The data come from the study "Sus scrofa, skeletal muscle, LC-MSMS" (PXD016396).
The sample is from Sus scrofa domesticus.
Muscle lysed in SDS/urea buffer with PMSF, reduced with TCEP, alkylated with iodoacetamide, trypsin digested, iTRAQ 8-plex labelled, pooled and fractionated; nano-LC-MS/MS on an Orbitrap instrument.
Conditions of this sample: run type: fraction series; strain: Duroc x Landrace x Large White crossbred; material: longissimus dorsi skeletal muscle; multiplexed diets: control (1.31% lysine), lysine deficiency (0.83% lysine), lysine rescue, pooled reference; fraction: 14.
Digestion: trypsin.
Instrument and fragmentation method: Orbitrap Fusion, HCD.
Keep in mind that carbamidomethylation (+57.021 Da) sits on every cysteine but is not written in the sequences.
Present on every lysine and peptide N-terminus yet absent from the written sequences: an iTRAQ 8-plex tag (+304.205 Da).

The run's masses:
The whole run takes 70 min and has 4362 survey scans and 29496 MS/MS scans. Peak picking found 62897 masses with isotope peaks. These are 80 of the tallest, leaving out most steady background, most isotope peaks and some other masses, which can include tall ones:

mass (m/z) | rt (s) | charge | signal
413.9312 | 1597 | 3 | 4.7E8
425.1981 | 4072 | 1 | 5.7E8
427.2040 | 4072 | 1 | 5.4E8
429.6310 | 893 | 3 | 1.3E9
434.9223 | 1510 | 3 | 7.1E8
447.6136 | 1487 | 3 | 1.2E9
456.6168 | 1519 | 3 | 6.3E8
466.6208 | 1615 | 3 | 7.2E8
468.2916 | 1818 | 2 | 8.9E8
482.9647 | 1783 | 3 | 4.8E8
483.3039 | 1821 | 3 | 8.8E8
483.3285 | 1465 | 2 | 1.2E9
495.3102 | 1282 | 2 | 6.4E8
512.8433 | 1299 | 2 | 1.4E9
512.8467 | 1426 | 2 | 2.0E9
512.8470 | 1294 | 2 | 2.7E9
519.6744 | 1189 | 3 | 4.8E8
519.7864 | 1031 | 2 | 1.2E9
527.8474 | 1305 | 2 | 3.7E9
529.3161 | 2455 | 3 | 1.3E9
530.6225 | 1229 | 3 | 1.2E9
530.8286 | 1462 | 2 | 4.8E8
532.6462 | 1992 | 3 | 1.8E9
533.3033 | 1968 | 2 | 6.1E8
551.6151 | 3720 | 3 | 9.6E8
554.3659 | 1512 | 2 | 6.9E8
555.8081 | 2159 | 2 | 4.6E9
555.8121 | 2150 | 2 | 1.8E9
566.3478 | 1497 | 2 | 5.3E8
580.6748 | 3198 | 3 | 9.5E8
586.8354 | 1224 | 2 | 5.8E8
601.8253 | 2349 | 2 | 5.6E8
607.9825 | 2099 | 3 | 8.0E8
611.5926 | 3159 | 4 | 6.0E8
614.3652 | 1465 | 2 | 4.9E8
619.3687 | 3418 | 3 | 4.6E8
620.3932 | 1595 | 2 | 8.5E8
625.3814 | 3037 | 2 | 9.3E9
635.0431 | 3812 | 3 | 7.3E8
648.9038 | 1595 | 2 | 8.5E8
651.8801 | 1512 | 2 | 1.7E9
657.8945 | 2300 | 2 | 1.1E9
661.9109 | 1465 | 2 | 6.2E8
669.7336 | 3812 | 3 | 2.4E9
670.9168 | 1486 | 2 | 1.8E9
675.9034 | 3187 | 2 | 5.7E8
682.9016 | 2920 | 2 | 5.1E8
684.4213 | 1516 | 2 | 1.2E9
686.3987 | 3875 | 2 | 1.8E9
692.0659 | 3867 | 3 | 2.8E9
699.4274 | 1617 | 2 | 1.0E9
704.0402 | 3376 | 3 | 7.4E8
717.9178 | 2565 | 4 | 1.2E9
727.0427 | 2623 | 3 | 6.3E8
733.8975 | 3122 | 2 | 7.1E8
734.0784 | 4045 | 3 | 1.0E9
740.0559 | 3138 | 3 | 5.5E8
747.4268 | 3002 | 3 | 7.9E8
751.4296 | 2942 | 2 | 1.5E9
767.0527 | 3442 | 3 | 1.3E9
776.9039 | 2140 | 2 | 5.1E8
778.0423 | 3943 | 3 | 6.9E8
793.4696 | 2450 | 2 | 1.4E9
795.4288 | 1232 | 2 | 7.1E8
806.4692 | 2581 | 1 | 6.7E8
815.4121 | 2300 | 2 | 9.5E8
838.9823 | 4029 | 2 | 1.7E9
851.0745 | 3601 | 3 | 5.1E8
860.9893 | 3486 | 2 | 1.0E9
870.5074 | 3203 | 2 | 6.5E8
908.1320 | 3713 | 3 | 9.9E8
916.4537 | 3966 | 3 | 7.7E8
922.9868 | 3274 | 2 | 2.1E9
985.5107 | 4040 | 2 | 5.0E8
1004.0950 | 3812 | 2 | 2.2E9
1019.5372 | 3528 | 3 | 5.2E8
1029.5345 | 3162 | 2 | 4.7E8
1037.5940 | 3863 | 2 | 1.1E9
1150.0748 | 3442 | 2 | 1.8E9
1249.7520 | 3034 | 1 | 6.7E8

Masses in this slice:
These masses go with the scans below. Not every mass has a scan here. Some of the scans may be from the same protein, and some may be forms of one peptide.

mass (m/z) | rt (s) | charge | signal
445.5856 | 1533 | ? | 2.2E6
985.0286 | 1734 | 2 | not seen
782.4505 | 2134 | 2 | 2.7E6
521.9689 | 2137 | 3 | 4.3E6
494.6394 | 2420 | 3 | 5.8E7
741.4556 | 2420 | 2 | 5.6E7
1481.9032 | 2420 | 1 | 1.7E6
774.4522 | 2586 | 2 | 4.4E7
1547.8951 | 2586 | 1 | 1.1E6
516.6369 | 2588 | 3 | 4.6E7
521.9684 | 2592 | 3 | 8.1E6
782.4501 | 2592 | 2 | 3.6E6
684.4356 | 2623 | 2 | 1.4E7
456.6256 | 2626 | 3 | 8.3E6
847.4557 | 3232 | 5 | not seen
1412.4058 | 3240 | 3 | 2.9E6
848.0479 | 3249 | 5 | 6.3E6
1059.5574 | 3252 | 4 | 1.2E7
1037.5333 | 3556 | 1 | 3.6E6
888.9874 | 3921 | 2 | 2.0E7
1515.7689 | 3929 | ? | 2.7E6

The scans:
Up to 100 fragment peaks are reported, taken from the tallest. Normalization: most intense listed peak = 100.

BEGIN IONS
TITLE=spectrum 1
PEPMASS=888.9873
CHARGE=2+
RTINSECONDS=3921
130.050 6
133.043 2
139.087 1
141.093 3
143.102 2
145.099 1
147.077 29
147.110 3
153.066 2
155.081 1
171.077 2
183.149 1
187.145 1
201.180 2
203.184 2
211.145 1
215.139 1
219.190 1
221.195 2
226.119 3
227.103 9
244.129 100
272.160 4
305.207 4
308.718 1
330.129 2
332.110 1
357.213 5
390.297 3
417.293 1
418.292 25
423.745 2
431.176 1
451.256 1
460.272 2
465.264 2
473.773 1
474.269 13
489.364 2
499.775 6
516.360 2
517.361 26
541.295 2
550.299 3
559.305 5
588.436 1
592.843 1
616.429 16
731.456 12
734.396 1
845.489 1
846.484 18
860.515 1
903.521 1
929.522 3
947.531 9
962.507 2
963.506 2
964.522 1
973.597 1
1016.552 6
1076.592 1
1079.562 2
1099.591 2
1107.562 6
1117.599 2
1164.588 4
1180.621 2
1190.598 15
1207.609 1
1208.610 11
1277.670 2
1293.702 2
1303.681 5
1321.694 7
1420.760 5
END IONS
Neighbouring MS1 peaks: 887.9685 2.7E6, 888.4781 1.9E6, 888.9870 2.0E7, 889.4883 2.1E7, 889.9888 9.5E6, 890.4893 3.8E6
Assigned peaks: 147.077 [y1 +Q], 244.129 [y2 +P], 357.213 [y3 +I], 418.292 [b1 +L], 517.361 [b2 +V], 616.429 [b3 +V], 731.456 [b4 +D], 846.484 [b5 +D], 947.531 [b6 +T], 1107.562 [b7 +C], 1208.610 [b8 +T], 1321.694 [b9 +L], 1420.760 [b10 +V], 130.050 [y1-NH3], 226.119 [y2-H2O], 227.103 [y2-NH3], 929.522 [b6-H2O], 1190.598 [b8-H2O], 1303.681 [b9-H2O], 390.297 [a1], 489.364 [a2], 588.436 [a3], 1079.562 [a7], 1180.621 [a8], 1293.702 [a9], 183.149 [int. IP-CO], 187.145 [int. TL-CO], 211.145 [int. IP], 215.139 [int. TL], 330.129 [int. VDD], 332.110 [int. DDT], 431.176 [int. VDDT], 133.043 [immonium C(cam)]
Match: LVVDDTCTLVIPQ (prob. 0.99)

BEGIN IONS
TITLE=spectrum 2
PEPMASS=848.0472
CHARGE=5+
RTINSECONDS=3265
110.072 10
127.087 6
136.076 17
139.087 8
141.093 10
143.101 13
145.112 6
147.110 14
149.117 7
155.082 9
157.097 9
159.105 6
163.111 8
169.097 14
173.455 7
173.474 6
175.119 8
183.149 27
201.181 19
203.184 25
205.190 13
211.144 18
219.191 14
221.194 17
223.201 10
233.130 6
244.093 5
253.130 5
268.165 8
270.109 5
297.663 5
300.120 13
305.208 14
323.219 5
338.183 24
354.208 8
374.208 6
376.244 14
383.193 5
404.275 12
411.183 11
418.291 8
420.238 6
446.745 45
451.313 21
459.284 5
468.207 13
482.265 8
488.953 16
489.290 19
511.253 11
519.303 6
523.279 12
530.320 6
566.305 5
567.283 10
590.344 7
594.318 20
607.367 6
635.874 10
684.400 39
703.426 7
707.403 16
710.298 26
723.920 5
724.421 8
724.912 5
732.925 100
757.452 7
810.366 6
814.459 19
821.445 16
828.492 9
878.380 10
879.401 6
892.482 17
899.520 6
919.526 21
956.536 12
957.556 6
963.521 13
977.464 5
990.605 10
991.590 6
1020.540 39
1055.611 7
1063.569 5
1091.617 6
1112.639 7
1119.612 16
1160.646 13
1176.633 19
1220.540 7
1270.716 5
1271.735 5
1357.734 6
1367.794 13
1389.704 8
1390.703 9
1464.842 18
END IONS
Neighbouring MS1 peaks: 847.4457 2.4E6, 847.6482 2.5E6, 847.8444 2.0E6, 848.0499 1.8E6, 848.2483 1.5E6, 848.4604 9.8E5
Assigned peaks: 451.313 [y1 +K], 607.367 [y8²⁺], 635.874 [y9²⁺ +G], 1367.794 [y10 +P], 684.400 [y10²⁺], 1464.842 [y11 +P], 732.925 [y11²⁺], 488.953 [y11³⁺], 814.459 [y12²⁺ +Y], 919.526 [y14²⁺ +PI], 376.244 [b1 +A], 523.279 [b2 +M(ox)], 594.318 [b3 +A], 707.403 [b4 +I], 821.445 [b5 +N], 892.482 [b6 +A], 963.521 [b7 +A], 1020.540 [b8 +G], 1119.612 [b9 +V], 1176.633 [b10 +G], 723.920 [y11-H2O²⁺], 724.421 [y11-NH3²⁺], 459.284 [b2-CH4SO], 530.320 [b3-CH4SO], 757.452 [b5-CH4SO], 899.520 [b7-CH4SO], 1055.611 [b9-CH4SO], 1112.639 [b10-CH4SO], 1091.617 [a9], 244.093 [int. AGD], 268.165 [int. PAV], 270.109 [int. GDP], 300.120 [int. PSD], 374.208 [int. PIY], 383.193 [int. DPAV], 468.207 [int. PSDPA], 511.253 [int. PAVAGD], 567.283 [int. PSRPE], 136.076 [immonium Y], 489.290 [y11³⁺ 13C]
Match: AM(ox)AINAAGVGPPSEPSDPAVAGDPIYPPGPPSRPEVK isolated at M+3 (prob. 0.90)

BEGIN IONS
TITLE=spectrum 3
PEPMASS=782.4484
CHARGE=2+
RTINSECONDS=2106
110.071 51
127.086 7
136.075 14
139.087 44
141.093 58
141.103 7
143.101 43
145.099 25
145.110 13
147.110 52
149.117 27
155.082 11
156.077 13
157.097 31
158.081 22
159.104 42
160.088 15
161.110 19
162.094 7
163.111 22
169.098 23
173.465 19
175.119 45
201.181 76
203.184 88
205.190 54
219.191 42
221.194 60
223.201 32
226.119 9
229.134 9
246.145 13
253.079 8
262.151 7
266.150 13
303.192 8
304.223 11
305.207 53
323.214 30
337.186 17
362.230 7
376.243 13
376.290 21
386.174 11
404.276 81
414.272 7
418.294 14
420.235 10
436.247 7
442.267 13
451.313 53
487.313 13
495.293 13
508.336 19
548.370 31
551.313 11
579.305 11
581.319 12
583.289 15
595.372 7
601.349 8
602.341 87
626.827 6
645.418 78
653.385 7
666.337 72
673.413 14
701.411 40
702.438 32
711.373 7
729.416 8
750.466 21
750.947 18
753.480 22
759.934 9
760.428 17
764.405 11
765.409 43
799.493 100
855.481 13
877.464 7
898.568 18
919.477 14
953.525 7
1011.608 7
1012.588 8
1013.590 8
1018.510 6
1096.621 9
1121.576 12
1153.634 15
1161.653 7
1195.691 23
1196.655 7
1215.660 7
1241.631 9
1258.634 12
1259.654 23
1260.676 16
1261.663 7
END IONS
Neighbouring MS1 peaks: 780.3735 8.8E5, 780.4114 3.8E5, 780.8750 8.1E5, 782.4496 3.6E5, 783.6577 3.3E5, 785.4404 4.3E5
Assigned peaks: 451.313 [y1 +K], 548.370 [y2 +P], 645.418 [y3 +P], 702.438 [y4 +G], 799.493 [y5 +P], 898.568 [y6 +V], 1013.590 [y7 +D], 404.276 [b1 +V], 551.313 [b2 +M(ox)], 666.337 [b3 +D], 765.409 [b4 +V], 919.477 [b6 +PG], 1096.621 [y8-CH4SO], 487.313 [b2-CH4SO], 602.341 [b3-CH4SO], 701.411 [b4-CH4SO], 855.481 [b6-CH4SO], 376.290 [a1]
Match: VM(ox)DVPGPPK (prob. 0.99)

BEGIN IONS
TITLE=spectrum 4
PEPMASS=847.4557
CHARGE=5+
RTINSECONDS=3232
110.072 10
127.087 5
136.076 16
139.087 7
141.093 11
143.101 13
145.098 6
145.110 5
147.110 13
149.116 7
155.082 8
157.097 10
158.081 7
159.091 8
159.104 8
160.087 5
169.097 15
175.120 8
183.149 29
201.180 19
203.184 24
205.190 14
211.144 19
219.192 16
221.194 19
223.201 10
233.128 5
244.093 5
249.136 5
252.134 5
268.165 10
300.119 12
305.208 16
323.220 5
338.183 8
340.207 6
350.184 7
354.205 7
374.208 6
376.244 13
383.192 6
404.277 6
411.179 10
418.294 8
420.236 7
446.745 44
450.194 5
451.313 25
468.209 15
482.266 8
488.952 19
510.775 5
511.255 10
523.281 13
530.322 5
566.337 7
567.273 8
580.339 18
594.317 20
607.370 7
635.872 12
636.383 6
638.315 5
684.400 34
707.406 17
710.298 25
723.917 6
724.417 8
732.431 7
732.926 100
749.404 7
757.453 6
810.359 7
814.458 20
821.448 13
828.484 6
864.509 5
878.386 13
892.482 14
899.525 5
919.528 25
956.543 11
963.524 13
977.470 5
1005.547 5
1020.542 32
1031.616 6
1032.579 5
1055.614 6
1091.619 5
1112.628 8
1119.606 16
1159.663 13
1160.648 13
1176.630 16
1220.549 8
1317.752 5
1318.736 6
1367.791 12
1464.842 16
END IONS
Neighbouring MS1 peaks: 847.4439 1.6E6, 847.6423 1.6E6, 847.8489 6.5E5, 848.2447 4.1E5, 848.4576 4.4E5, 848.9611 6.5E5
Assigned peaks: 451.313 [y1 +K], 607.370 [y8²⁺], 635.872 [y9²⁺ +G], 1367.791 [y10 +P], 684.400 [y10²⁺], 1464.842 [y11 +P], 732.926 [y11²⁺], 488.952 [y11³⁺], 814.458 [y12²⁺ +Y], 919.528 [y14²⁺ +PI], 1005.547 [y16²⁺ +GD], 376.244 [b1 +A], 523.281 [b2 +M(ox)], 594.317 [b3 +A], 707.406 [b4 +I], 821.448 [b5 +N], 892.482 [b6 +A], 963.524 [b7 +A], 1020.542 [b8 +G], 1119.606 [b9 +V], 1176.630 [b10 +G], 723.917 [y11-H2O²⁺], 724.417 [y11-NH3²⁺], 530.322 [b3-CH4SO], 757.453 [b5-CH4SO], 828.484 [b6-CH4SO], 899.525 [b7-CH4SO], 956.543 [b8-CH4SO], 1055.614 [b9-CH4SO], 1112.628 [b10-CH4SO], 1091.619 [a9], 244.093 [int. AGD], 252.134 [int. GPP], 268.165 [int. PAV], 300.119 [int. PSD], 374.208 [int. PIY], 383.192 [int. DPAV], 468.209 [int. PSDPA], 567.273 [int. PSDPAV], 136.076 [immonium Y]
Match: AM(ox)AINAAGVGPPSEPSDPAVAGDPIYPPGPPSRPEVK (prob. 0.90)

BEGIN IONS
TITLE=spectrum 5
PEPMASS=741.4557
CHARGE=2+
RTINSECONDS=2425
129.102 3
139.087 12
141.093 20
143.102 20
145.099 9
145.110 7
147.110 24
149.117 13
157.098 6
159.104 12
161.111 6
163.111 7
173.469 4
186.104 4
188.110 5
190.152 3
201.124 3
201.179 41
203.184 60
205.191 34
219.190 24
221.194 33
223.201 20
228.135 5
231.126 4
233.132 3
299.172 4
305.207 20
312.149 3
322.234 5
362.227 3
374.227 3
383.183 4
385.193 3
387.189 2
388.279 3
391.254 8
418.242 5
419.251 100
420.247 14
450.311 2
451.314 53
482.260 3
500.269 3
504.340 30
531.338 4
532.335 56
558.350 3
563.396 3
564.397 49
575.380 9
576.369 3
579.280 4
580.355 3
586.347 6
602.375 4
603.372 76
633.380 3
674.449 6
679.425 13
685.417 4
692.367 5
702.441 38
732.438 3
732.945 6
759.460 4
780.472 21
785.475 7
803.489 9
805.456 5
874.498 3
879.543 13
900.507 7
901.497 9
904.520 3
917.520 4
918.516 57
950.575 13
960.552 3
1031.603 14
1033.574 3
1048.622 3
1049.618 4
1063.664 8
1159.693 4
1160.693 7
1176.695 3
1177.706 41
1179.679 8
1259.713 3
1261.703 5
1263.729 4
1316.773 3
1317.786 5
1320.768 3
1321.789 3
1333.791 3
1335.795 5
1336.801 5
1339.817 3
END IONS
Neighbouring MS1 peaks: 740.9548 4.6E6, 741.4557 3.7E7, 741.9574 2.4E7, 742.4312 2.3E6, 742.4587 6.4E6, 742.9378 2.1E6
Assigned peaks: 451.314 [y1 +K], 564.397 [y2 +I], 679.425 [y3 +D], 780.472 [y4 +T], 879.543 [y5 +V], 950.575 [y6 +A], 1063.664 [y7 +L], 419.251 [b1 +N], 532.335 [b2 +L], 603.372 [b3 +A], 702.441 [b4 +V], 803.489 [b5 +T], 918.516 [b6 +D], 1031.603 [b7 +I], 586.347 [b3-NH3], 685.417 [b4-NH3], 785.475 [b5-H2O], 900.507 [b6-H2O], 901.497 [b6-NH3], 391.254 [a1], 504.340 [a2], 575.380 [a3], 674.449 [a4], 732.945 [precursor-NH3²⁺], 201.124 [int. VT]
Match: NLAVTDIK (prob. 0.99)

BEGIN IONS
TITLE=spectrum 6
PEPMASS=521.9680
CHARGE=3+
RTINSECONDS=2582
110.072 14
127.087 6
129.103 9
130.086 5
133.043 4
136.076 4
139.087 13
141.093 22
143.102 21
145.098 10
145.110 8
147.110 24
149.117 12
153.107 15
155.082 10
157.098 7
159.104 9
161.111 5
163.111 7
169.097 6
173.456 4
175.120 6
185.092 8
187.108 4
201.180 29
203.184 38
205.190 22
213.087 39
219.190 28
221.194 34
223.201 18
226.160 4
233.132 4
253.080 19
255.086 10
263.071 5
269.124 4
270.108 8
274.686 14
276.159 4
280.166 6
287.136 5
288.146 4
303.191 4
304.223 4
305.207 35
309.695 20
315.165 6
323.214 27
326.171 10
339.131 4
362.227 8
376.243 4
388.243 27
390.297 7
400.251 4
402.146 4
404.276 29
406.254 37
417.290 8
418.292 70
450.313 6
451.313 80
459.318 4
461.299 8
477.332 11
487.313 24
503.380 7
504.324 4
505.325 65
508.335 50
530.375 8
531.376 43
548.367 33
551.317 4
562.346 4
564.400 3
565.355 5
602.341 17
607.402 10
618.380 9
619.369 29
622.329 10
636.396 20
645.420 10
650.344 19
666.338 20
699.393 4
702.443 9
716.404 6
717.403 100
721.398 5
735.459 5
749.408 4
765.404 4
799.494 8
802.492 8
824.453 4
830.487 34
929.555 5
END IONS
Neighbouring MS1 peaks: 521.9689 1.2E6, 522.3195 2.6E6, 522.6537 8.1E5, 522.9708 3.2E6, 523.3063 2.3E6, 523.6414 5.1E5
Same neutral mass as scan 3, at another charge, but 8 min later. Recurring here: scan 3's b2, b3, b4, y1, y2, y3, y4 and y5.
Assigned peaks: 451.313 [y1 +K], 226.160 [y1²⁺], 548.367 [y2 +P], 274.686 [y2²⁺], 645.420 [y3 +P], 323.214 [y3²⁺], 702.443 [y4 +G], 799.494 [y5 +P], 400.251 [y5²⁺], 404.276 [b1 +V], 551.317 [b2 +M(ox)], 666.338 [b3 +D], 765.404 [b4 +V], 487.313 [b2-CH4SO], 602.341 [b3-CH4SO]
Match: VM(ox)DVPGPPK (prob. 0.99)

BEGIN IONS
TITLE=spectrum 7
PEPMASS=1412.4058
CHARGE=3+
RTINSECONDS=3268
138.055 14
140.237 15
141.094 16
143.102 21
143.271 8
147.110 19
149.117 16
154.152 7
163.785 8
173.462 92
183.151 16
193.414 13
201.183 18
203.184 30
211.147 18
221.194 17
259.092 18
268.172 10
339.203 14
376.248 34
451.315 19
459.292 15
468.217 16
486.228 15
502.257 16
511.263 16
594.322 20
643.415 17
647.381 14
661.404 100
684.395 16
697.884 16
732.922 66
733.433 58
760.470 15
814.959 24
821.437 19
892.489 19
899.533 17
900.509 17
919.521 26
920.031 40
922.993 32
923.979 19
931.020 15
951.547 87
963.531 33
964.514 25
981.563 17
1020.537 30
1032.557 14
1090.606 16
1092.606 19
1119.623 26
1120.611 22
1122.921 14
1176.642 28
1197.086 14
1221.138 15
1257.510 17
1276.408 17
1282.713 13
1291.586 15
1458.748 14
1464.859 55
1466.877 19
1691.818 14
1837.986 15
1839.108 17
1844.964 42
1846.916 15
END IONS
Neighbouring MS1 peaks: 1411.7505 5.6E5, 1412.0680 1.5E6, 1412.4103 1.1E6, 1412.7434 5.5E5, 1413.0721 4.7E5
Assigned peaks: 451.315 [y1 +K], 684.395 [y10²⁺], 1464.859 [y11 +P], 732.922 [y11²⁺], 919.521 [y14²⁺ +PIY], 1090.606 [y18²⁺], 376.248 [b1 +A], 594.322 [b3 +M(ox)A], 821.437 [b5 +IN], 892.489 [b6 +A], 963.531 [b7 +A], 1020.537 [b8 +G], 1119.623 [b9 +V], 1176.642 [b10 +G], 1032.557 [y17-NH3²⁺], 339.203 [int. PAVA]
Match: AM(ox)AINAAGVGPPSEPSDPAVAGDPIYPPGPPSRPEVK isolated at M+2 (prob. 0.90)

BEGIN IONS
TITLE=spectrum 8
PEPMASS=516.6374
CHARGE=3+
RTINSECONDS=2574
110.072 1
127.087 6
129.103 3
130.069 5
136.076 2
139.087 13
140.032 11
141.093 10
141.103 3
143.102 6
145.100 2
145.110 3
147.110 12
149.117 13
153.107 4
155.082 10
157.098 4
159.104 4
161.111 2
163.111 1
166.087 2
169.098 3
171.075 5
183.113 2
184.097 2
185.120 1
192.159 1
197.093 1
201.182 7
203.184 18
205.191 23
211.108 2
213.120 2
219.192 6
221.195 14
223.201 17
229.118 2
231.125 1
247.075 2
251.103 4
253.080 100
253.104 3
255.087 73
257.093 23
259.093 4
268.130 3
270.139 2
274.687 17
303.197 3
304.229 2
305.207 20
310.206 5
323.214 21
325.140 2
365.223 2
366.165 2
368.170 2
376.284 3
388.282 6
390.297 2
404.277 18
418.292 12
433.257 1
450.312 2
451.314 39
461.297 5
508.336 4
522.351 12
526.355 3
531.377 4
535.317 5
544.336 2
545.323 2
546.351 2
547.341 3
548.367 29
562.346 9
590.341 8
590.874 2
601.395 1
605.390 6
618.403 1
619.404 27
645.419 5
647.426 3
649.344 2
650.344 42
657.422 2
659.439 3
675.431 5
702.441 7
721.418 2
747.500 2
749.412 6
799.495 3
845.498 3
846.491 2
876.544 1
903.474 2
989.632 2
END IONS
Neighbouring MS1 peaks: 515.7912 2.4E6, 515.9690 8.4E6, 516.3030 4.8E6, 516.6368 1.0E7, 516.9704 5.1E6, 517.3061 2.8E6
Relative to scan 6, the neutral mass is about 15.99 Da lighter. Shared peaks include scan 6's b1, y1, y2, y2²⁺, y3, y3²⁺, y4 and y5. Moved by the same mass: scan 6's b2 to 535.317, b3 to 650.344, b4 to 749.412.
Assigned peaks: 451.314 [y1 +K], 548.367 [y2 +P], 274.687 [y2²⁺], 645.419 [y3 +P], 323.214 [y3²⁺], 702.441 [y4 +G], 799.495 [y5 +P], 404.277 [b1 +V], 535.317 [b2 +M], 650.344 [b3 +D], 749.412 [b4 +V], 376.284 [a1], 721.418 [a4]
Match: VMDVPGPPK (prob. 0.99)

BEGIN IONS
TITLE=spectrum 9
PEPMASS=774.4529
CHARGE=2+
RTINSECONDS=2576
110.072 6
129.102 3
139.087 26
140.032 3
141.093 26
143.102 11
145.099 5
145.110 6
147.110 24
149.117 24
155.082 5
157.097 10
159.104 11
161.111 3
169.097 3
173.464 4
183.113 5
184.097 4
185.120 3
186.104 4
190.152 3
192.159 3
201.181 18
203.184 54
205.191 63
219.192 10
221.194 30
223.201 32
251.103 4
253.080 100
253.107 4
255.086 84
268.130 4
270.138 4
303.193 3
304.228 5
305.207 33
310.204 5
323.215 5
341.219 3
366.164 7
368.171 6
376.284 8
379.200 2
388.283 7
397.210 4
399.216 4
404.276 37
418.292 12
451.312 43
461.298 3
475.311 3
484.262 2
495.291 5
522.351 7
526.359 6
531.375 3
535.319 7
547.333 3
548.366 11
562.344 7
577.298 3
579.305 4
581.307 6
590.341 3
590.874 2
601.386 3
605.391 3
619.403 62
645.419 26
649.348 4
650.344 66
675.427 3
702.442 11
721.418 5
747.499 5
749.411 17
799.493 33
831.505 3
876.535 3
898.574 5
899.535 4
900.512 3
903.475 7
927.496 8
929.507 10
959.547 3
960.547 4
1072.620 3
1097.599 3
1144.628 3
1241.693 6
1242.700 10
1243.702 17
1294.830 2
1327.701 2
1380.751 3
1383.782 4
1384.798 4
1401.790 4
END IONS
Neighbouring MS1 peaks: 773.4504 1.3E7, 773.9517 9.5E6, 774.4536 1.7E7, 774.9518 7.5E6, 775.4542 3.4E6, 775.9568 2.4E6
The same neutral mass as scan 8, at another charge and at about the same time. Recurring here: that scan's b2, b3, b4, y1, y2, y3, y4 and y5.
Assigned peaks: 451.312 [y1 +K], 548.366 [y2 +P], 645.419 [y3 +P], 702.442 [y4 +G], 799.493 [y5 +P], 1144.628 [y8 +MDV], 404.276 [b1 +V], 535.319 [b2 +M], 650.344 [b3 +D], 749.411 [b4 +V], 903.475 [b6 +PG], 1097.599 [b8 +PP], 376.284 [a1], 721.418 [a4]
Match: VMDVPGPPK (prob. 0.99)

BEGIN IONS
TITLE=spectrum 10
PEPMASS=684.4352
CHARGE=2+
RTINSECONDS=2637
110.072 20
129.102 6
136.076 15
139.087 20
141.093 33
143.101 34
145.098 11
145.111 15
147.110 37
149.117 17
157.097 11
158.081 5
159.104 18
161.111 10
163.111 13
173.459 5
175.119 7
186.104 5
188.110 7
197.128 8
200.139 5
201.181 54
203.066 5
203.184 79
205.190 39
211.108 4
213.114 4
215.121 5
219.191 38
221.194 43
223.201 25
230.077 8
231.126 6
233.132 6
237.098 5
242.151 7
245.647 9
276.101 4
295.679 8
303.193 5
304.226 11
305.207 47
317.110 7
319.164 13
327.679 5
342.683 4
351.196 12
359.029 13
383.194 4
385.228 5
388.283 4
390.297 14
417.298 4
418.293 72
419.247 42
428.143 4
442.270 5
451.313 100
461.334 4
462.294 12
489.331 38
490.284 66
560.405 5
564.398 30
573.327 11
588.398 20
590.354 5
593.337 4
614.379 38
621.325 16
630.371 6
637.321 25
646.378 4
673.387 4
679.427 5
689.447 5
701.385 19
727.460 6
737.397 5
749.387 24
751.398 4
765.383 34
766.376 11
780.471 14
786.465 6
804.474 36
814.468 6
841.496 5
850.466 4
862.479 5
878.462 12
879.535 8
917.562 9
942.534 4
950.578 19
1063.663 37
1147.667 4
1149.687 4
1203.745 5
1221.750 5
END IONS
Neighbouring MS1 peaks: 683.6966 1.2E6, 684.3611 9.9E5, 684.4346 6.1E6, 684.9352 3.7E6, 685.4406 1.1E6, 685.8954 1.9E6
Against scan 5, this peptide measures about 114.04 Da lighter. The peaks in common include scan 5's y1, y2, y3, y4, y5 and y6. Shifted by that mass: scan 5's b2 to 418.293 (b1 here), b3 to 489.331 (b2 here), b4 to 588.398 (b3 here), b5 to 689.447 (b4 here), b6 to 804.474 (b5 here).
Assigned peaks: 451.313 [y1 +K], 564.398 [y2 +I], 679.427 [y3 +D], 780.471 [y4 +T], 879.535 [y5 +V], 950.578 [y6 +A], 418.293 [b1 +L], 489.331 [b2 +A], 588.398 [b3 +V], 689.447 [b4 +T], 804.474 [b5 +D], 917.562 [b6 +I], 786.465 [b5-H2O], 390.297 [a1], 461.334 [a2], 560.405 [a3]
Match: LAVTDIK (prob. 0.99)

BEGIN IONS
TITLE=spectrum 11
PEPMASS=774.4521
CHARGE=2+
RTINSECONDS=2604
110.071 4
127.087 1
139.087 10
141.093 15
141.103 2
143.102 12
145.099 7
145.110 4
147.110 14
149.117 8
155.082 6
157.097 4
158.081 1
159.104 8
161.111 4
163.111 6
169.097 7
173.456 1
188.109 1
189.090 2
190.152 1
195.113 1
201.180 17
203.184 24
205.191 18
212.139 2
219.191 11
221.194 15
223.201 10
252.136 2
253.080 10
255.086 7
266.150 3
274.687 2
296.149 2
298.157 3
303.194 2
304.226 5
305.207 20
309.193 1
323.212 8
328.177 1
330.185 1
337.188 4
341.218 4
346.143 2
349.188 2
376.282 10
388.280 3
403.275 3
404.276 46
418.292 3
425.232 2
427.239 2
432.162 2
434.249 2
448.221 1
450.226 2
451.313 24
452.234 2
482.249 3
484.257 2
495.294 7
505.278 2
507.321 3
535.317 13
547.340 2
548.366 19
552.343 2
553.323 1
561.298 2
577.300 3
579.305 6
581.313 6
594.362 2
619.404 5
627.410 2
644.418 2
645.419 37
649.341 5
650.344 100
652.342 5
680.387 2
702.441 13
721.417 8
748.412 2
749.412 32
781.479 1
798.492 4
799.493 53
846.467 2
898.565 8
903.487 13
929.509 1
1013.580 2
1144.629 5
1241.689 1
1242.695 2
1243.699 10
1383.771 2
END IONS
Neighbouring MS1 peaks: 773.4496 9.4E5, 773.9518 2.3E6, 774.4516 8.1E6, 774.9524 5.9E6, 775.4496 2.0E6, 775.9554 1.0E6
The same neutral mass as scan 8, in a different charge state and at about the same time. The peaks in common include that scan's b2, b3, b4, y1, y2, y3, y4 and y5.
Assigned peaks: 451.313 [y1 +K], 548.366 [y2 +P], 645.419 [y3 +P], 702.441 [y4 +G], 799.493 [y5 +P], 898.565 [y6 +V], 1013.580 [y7 +D], 1144.629 [y8 +M], 404.276 [b1 +V], 535.317 [b2 +M], 650.344 [b3 +D], 749.412 [b4 +V], 846.467 [b5 +P], 903.487 [b6 +G], 627.410 [y3-H2O], 376.282 [a1], 507.321 [a2], 721.417 [a4], 127.087 [int. PG-CO], 155.082 [int. PG], 195.113 [int. PP], 346.143 [int. MDV]
Match: VMDVPGPPK (prob. 0.99)

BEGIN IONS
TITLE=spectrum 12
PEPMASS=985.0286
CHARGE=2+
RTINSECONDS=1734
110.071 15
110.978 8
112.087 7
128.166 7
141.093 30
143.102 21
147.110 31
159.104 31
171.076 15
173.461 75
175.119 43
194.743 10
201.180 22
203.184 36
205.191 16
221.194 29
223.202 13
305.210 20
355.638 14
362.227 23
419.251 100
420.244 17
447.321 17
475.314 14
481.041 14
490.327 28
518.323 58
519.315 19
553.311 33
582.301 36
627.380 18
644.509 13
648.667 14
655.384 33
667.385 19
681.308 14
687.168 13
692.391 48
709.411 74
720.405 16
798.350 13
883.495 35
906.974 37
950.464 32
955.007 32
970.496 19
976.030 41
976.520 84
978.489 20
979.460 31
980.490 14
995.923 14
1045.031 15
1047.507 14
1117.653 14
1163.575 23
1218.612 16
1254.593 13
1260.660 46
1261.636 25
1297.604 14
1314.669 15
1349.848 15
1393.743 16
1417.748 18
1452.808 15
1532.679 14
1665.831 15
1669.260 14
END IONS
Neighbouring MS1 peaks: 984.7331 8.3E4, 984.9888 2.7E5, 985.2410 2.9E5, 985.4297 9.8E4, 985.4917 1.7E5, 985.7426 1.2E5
Assigned peaks: 175.119 [y1 +R], 553.311 [y5], 709.411 [y6 +R], 1314.669 [y11], 419.251 [b1 +N], 518.323 [b2 +V], 655.384 [b3 +H], 883.495 [b5 +VE], 1260.660 [b8 +VYD], 692.391 [y6-NH3], 490.327 [a2], 627.380 [a3], 976.030 [precursor-H2O²⁺], 976.520 [precursor-NH3²⁺], 110.071 [immonium H], 112.087 [immonium R-NH3]
Match: NVHVEVYDRPSPPR (prob. 0.99)

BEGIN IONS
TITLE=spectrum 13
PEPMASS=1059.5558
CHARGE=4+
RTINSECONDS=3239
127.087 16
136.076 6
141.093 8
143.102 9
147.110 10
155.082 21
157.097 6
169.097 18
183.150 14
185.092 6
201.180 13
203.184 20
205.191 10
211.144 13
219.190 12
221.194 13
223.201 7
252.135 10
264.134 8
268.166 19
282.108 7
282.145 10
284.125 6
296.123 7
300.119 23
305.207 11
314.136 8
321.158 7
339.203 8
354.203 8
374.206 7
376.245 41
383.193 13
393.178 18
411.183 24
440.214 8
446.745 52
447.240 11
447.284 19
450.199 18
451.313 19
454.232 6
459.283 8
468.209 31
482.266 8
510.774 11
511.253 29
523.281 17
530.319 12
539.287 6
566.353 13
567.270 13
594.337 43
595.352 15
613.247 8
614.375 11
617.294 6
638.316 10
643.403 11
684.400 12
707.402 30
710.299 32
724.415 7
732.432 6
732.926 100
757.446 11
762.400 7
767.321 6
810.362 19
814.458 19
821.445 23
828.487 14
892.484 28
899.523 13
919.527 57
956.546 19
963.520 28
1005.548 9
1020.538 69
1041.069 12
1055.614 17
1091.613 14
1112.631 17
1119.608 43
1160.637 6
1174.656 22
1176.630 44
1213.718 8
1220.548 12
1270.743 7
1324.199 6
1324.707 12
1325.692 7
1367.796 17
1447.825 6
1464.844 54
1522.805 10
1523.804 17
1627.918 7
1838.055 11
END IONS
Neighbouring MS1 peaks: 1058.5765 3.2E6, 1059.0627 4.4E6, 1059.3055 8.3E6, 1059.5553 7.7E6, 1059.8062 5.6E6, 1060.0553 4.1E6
Assigned peaks: 451.313 [y1 +K], 1213.718 [y8], 1270.743 [y9 +G], 1367.796 [y10 +P], 684.400 [y10²⁺], 1464.844 [y11 +P], 732.926 [y11²⁺], 1627.918 [y12 +Y], 814.458 [y12²⁺], 1838.055 [y14 +PI], 919.527 [y14²⁺], 1005.548 [y16²⁺ +GD], 1041.069 [y17²⁺ +A], 1174.656 [y20²⁺ +PAV], 1324.199 [y23²⁺ +PSD], 376.245 [b1 +A], 523.281 [b2 +M(ox)], 707.402 [b4 +AI], 821.445 [b5 +N], 892.484 [b6 +A], 963.520 [b7 +A], 1020.538 [b8 +G], 1119.608 [b9 +V], 1176.630 [b10 +G], 1447.825 [y11-NH3], 724.415 [y11-NH3²⁺], 459.283 [b2-CH4SO], 530.319 [b3-CH4SO], 643.403 [b4-CH4SO], 757.446 [b5-CH4SO], 828.487 [b6-CH4SO], 899.523 [b7-CH4SO], 956.546 [b8-CH4SO], 1055.614 [b9-CH4SO], 1112.631 [b10-CH4SO], 1522.805 [b14-CH4SO], 1091.613 [a9], 127.087 [int. GP-CO], 155.082 [int. GP], 157.097 [int. GV], 169.097 [int. PA], 183.150 [int. PI-CO], 185.092 [int. PS], 211.144 [int. PI], 252.135 [int. GPP], 264.134 [int. PPS-H2O], 268.166 [int. PAV], 282.108 [int. PSD-H2O], 282.145 [int. PPS], 284.125 [int. DPA], 296.123 [int. PSE-H2O], 300.119 [int. PSD], 314.136 [int. PSE], 339.203 [int. PAVA], 374.206 [int. PIY], 383.193 [int. DPAV], 411.183 [int. PPSE], 468.209 [int. PSDPA], 511.253 [int. PAVAGD], 613.247 [int. PSEPSD], 136.076 [immonium Y], 1324.707 [y23²⁺ 13C], 1523.804 [b14-CH4SO 13C]
Match: AM(ox)AINAAGVGPPSEPSDPAVAGDPIYPPGPPSRPEVK isolated at M+2 (prob. 0.99)

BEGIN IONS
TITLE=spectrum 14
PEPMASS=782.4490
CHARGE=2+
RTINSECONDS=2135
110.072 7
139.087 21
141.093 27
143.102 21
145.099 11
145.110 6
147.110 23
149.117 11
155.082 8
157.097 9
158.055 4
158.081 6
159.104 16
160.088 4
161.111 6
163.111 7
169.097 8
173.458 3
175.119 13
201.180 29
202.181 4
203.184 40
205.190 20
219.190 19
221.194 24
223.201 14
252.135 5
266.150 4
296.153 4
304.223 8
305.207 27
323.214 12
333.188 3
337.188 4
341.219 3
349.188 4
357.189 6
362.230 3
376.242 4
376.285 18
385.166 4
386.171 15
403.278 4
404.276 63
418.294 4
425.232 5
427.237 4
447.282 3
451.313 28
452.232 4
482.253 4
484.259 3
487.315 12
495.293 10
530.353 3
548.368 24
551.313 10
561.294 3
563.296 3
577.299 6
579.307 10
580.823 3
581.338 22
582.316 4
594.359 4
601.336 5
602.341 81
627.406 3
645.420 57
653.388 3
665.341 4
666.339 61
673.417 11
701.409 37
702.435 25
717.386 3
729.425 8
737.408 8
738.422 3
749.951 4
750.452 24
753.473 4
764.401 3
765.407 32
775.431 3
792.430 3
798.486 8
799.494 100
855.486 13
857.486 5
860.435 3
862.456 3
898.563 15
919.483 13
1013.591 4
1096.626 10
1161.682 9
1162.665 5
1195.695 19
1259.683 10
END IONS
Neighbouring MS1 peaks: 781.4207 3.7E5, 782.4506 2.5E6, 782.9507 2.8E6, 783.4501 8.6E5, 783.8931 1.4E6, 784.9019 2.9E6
The same precursor as scan 3 and at about the same time. Recurring here: scan 3's b6, y1, y2, y3, y4, y5, y6 and y7.
Assigned peaks: 451.313 [y1 +K], 548.368 [y2 +P], 645.420 [y3 +P], 702.435 [y4 +G], 799.494 [y5 +P], 898.563 [y6 +V], 1013.591 [y7 +D], 580.823 [y8²⁺ +M(ox)], 404.276 [b1 +V], 551.313 [b2 +M(ox)], 666.339 [b3 +D], 765.407 [b4 +V], 862.456 [b5 +P], 919.483 [b6 +G], 627.406 [y3-H2O], 1096.626 [y8-CH4SO], 487.315 [b2-CH4SO], 602.341 [b3-CH4SO], 701.409 [b4-CH4SO], 855.486 [b6-CH4SO], 376.285 [a1], 737.408 [a4], 750.452 [precursor-CH4SO²⁺], 252.135 [int. PGP]
Match: VM(ox)DVPGPPK (prob. 0.99)

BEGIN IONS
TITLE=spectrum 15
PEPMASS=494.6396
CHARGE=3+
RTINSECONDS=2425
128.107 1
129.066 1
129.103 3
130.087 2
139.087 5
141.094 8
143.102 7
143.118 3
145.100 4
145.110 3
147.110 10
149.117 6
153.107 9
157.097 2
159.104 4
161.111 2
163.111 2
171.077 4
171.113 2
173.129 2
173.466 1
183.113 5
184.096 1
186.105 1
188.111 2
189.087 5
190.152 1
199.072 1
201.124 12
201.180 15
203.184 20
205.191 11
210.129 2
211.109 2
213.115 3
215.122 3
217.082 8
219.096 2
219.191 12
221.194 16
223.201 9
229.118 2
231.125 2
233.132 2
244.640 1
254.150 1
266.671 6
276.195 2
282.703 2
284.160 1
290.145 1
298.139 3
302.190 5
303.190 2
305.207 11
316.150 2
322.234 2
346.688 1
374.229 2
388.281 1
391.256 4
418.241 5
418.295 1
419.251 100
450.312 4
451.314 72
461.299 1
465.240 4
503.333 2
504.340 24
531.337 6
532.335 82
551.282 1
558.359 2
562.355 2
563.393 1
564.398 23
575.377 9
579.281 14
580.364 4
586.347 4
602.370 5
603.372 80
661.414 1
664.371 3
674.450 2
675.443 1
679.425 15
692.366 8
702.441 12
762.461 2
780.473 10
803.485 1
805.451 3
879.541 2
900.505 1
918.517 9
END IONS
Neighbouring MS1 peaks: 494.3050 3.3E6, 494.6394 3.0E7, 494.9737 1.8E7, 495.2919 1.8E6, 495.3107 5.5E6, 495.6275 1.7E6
The same neutral mass as scan 5, at another charge and at about the same time. Recurring here: scan 5's b4, b5, b6, y1, y2, y3, y4 and y5.
Assigned peaks: 451.314 [y1 +K], 564.398 [y2 +I], 282.703 [y2²⁺], 679.425 [y3 +D], 780.473 [y4 +T], 879.541 [y5 +V], 419.251 [b1 +N], 532.335 [b2 +L], 603.372 [b3 +A], 702.441 [b4 +V], 803.485 [b5 +T], 918.517 [b6 +D], 661.414 [y3-H2O], 762.461 [y4-H2O], 586.347 [b3-NH3], 900.505 [b6-H2O], 391.256 [a1], 504.340 [a2], 575.377 [a3], 674.450 [a4], 143.118 [int. AV-CO], 171.113 [int. AV], 173.129 [int. VT-CO], 183.113 [int. VT-H2O], 189.087 [int. TD-CO], 199.072 [int. TD-H2O], 201.124 [int. VT], 217.082 [int. TD], 229.118 [int. DI], 298.139 [int. VTD-H2O], 316.150 [int. VTD]
Match: NLAVTDIK (prob. 0.99)

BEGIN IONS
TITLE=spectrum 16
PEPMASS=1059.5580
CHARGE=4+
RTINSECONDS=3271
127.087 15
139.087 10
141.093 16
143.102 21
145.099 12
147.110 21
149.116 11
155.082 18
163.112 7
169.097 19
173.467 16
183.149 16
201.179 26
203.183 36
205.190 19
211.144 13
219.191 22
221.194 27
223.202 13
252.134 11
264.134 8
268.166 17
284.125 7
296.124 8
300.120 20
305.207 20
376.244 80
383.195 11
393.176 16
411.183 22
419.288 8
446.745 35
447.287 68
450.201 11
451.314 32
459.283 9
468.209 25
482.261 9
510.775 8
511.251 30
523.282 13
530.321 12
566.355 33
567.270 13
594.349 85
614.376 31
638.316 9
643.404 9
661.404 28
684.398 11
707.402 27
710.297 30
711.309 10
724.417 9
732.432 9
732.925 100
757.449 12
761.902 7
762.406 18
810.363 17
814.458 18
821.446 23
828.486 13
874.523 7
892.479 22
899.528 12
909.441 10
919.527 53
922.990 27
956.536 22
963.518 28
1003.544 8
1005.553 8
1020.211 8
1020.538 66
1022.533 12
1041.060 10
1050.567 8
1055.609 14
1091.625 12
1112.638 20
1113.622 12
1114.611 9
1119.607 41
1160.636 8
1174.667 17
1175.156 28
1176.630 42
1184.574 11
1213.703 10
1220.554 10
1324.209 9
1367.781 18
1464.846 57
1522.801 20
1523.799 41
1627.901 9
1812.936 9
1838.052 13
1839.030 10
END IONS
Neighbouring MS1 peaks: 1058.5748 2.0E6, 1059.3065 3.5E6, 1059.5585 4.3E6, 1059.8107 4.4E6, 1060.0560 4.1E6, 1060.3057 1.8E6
Assigned peaks: 451.314 [y1 +K], 1213.703 [y8], 1367.781 [y10 +PG], 684.398 [y10²⁺], 1464.846 [y11 +P], 732.925 [y11²⁺], 1627.901 [y12 +Y], 814.458 [y12²⁺], 1838.052 [y14 +PI], 919.527 [y14²⁺], 1005.553 [y16²⁺ +GD], 1041.060 [y17²⁺ +A], 1174.667 [y20²⁺ +PAV], 1324.209 [y23²⁺ +PSD], 376.244 [b1 +A], 523.282 [b2 +M(ox)], 707.402 [b4 +AI], 821.446 [b5 +N], 892.479 [b6 +A], 963.518 [b7 +A], 1020.538 [b8 +G], 1119.607 [b9 +V], 1176.630 [b10 +G], 661.404 [y3-H2O], 724.417 [y11-NH3²⁺], 459.283 [b2-CH4SO], 530.321 [b3-CH4SO], 643.404 [b4-CH4SO], 757.449 [b5-CH4SO], 828.486 [b6-CH4SO], 956.536 [b8-CH4SO], 1055.609 [b9-CH4SO], 1522.801 [b14-CH4SO], 252.134 [int. GPP], 268.166 [int. PAV], 284.125 [int. DPA], 300.120 [int. PSD], 411.183 [int. PPSE], 468.209 [int. PSDPA], 511.251 [int. PAVAGD], 1523.799 [b14-CH4SO 13C]
Match: AM(ox)AINAAGVGPPSEPSDPAVAGDPIYPPGPPSRPEVK isolated at M+2 (prob. 0.99)

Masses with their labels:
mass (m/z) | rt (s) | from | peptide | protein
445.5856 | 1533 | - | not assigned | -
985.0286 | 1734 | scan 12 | NVHVEVYDRPSPPR | Titin (A0A480SN35)
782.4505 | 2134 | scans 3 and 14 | VM(ox)DVPGPPK | Titin (A0A480SN35)
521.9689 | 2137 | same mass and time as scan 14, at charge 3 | VM(ox)DVPGPPK | Titin (A0A480SN35)
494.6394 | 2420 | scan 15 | NLAVTDIK | Titin (A0A480SN35)
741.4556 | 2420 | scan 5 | NLAVTDIK | Titin (A0A480SN35)
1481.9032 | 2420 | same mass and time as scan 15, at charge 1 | NLAVTDIK | Titin (A0A480SN35)
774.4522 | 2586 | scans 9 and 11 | VMDVPGPPK | Titin (A0A480SN35)
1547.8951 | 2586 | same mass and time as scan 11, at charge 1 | VMDVPGPPK | Titin (A0A480SN35)
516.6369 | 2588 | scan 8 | VMDVPGPPK | Titin (A0A480SN35)
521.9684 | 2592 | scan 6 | VM(ox)DVPGPPK | Titin (A0A480SN35)
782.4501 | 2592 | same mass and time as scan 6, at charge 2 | VM(ox)DVPGPPK | Titin (A0A480SN35)
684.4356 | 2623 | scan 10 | LAVTDIK | Titin (A0A480SN35)
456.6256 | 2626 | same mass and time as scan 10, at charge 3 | LAVTDIK | Titin (A0A480SN35)
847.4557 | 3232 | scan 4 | AM(ox)AINAAGVGPPSEPSDPAVAGDPIYPPGPPSRPEVK | Titin (A0A480SN35)
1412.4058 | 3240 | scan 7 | AM(ox)AINAAGVGPPSEPSDPAVAGDPIYPPGPPSRPEVK isolated at M+2 | Titin (A0A480SN35)
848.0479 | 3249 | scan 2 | AM(ox)AINAAGVGPPSEPSDPAVAGDPIYPPGPPSRPEVK isolated at M+3 | Titin (A0A480SN35)
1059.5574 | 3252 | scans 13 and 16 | AM(ox)AINAAGVGPPSEPSDPAVAGDPIYPPGPPSRPEVK isolated at M+2 | Titin (A0A480SN35)
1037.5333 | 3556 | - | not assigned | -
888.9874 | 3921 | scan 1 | LVVDDTCTLVIPQ | Titin (A0A480SN35)
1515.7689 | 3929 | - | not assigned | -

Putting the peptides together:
- Scans 1, 2, 3, 4, 5, 6, 7, 8, 9, 10, 11, 12, 13, 14, 15 and 16: 6 peptides of Titin (A0A480SN35). These scans cover residues 10264-10285, 10453-10489, 10683-10691 and 10948-10960 of its 28113 residues.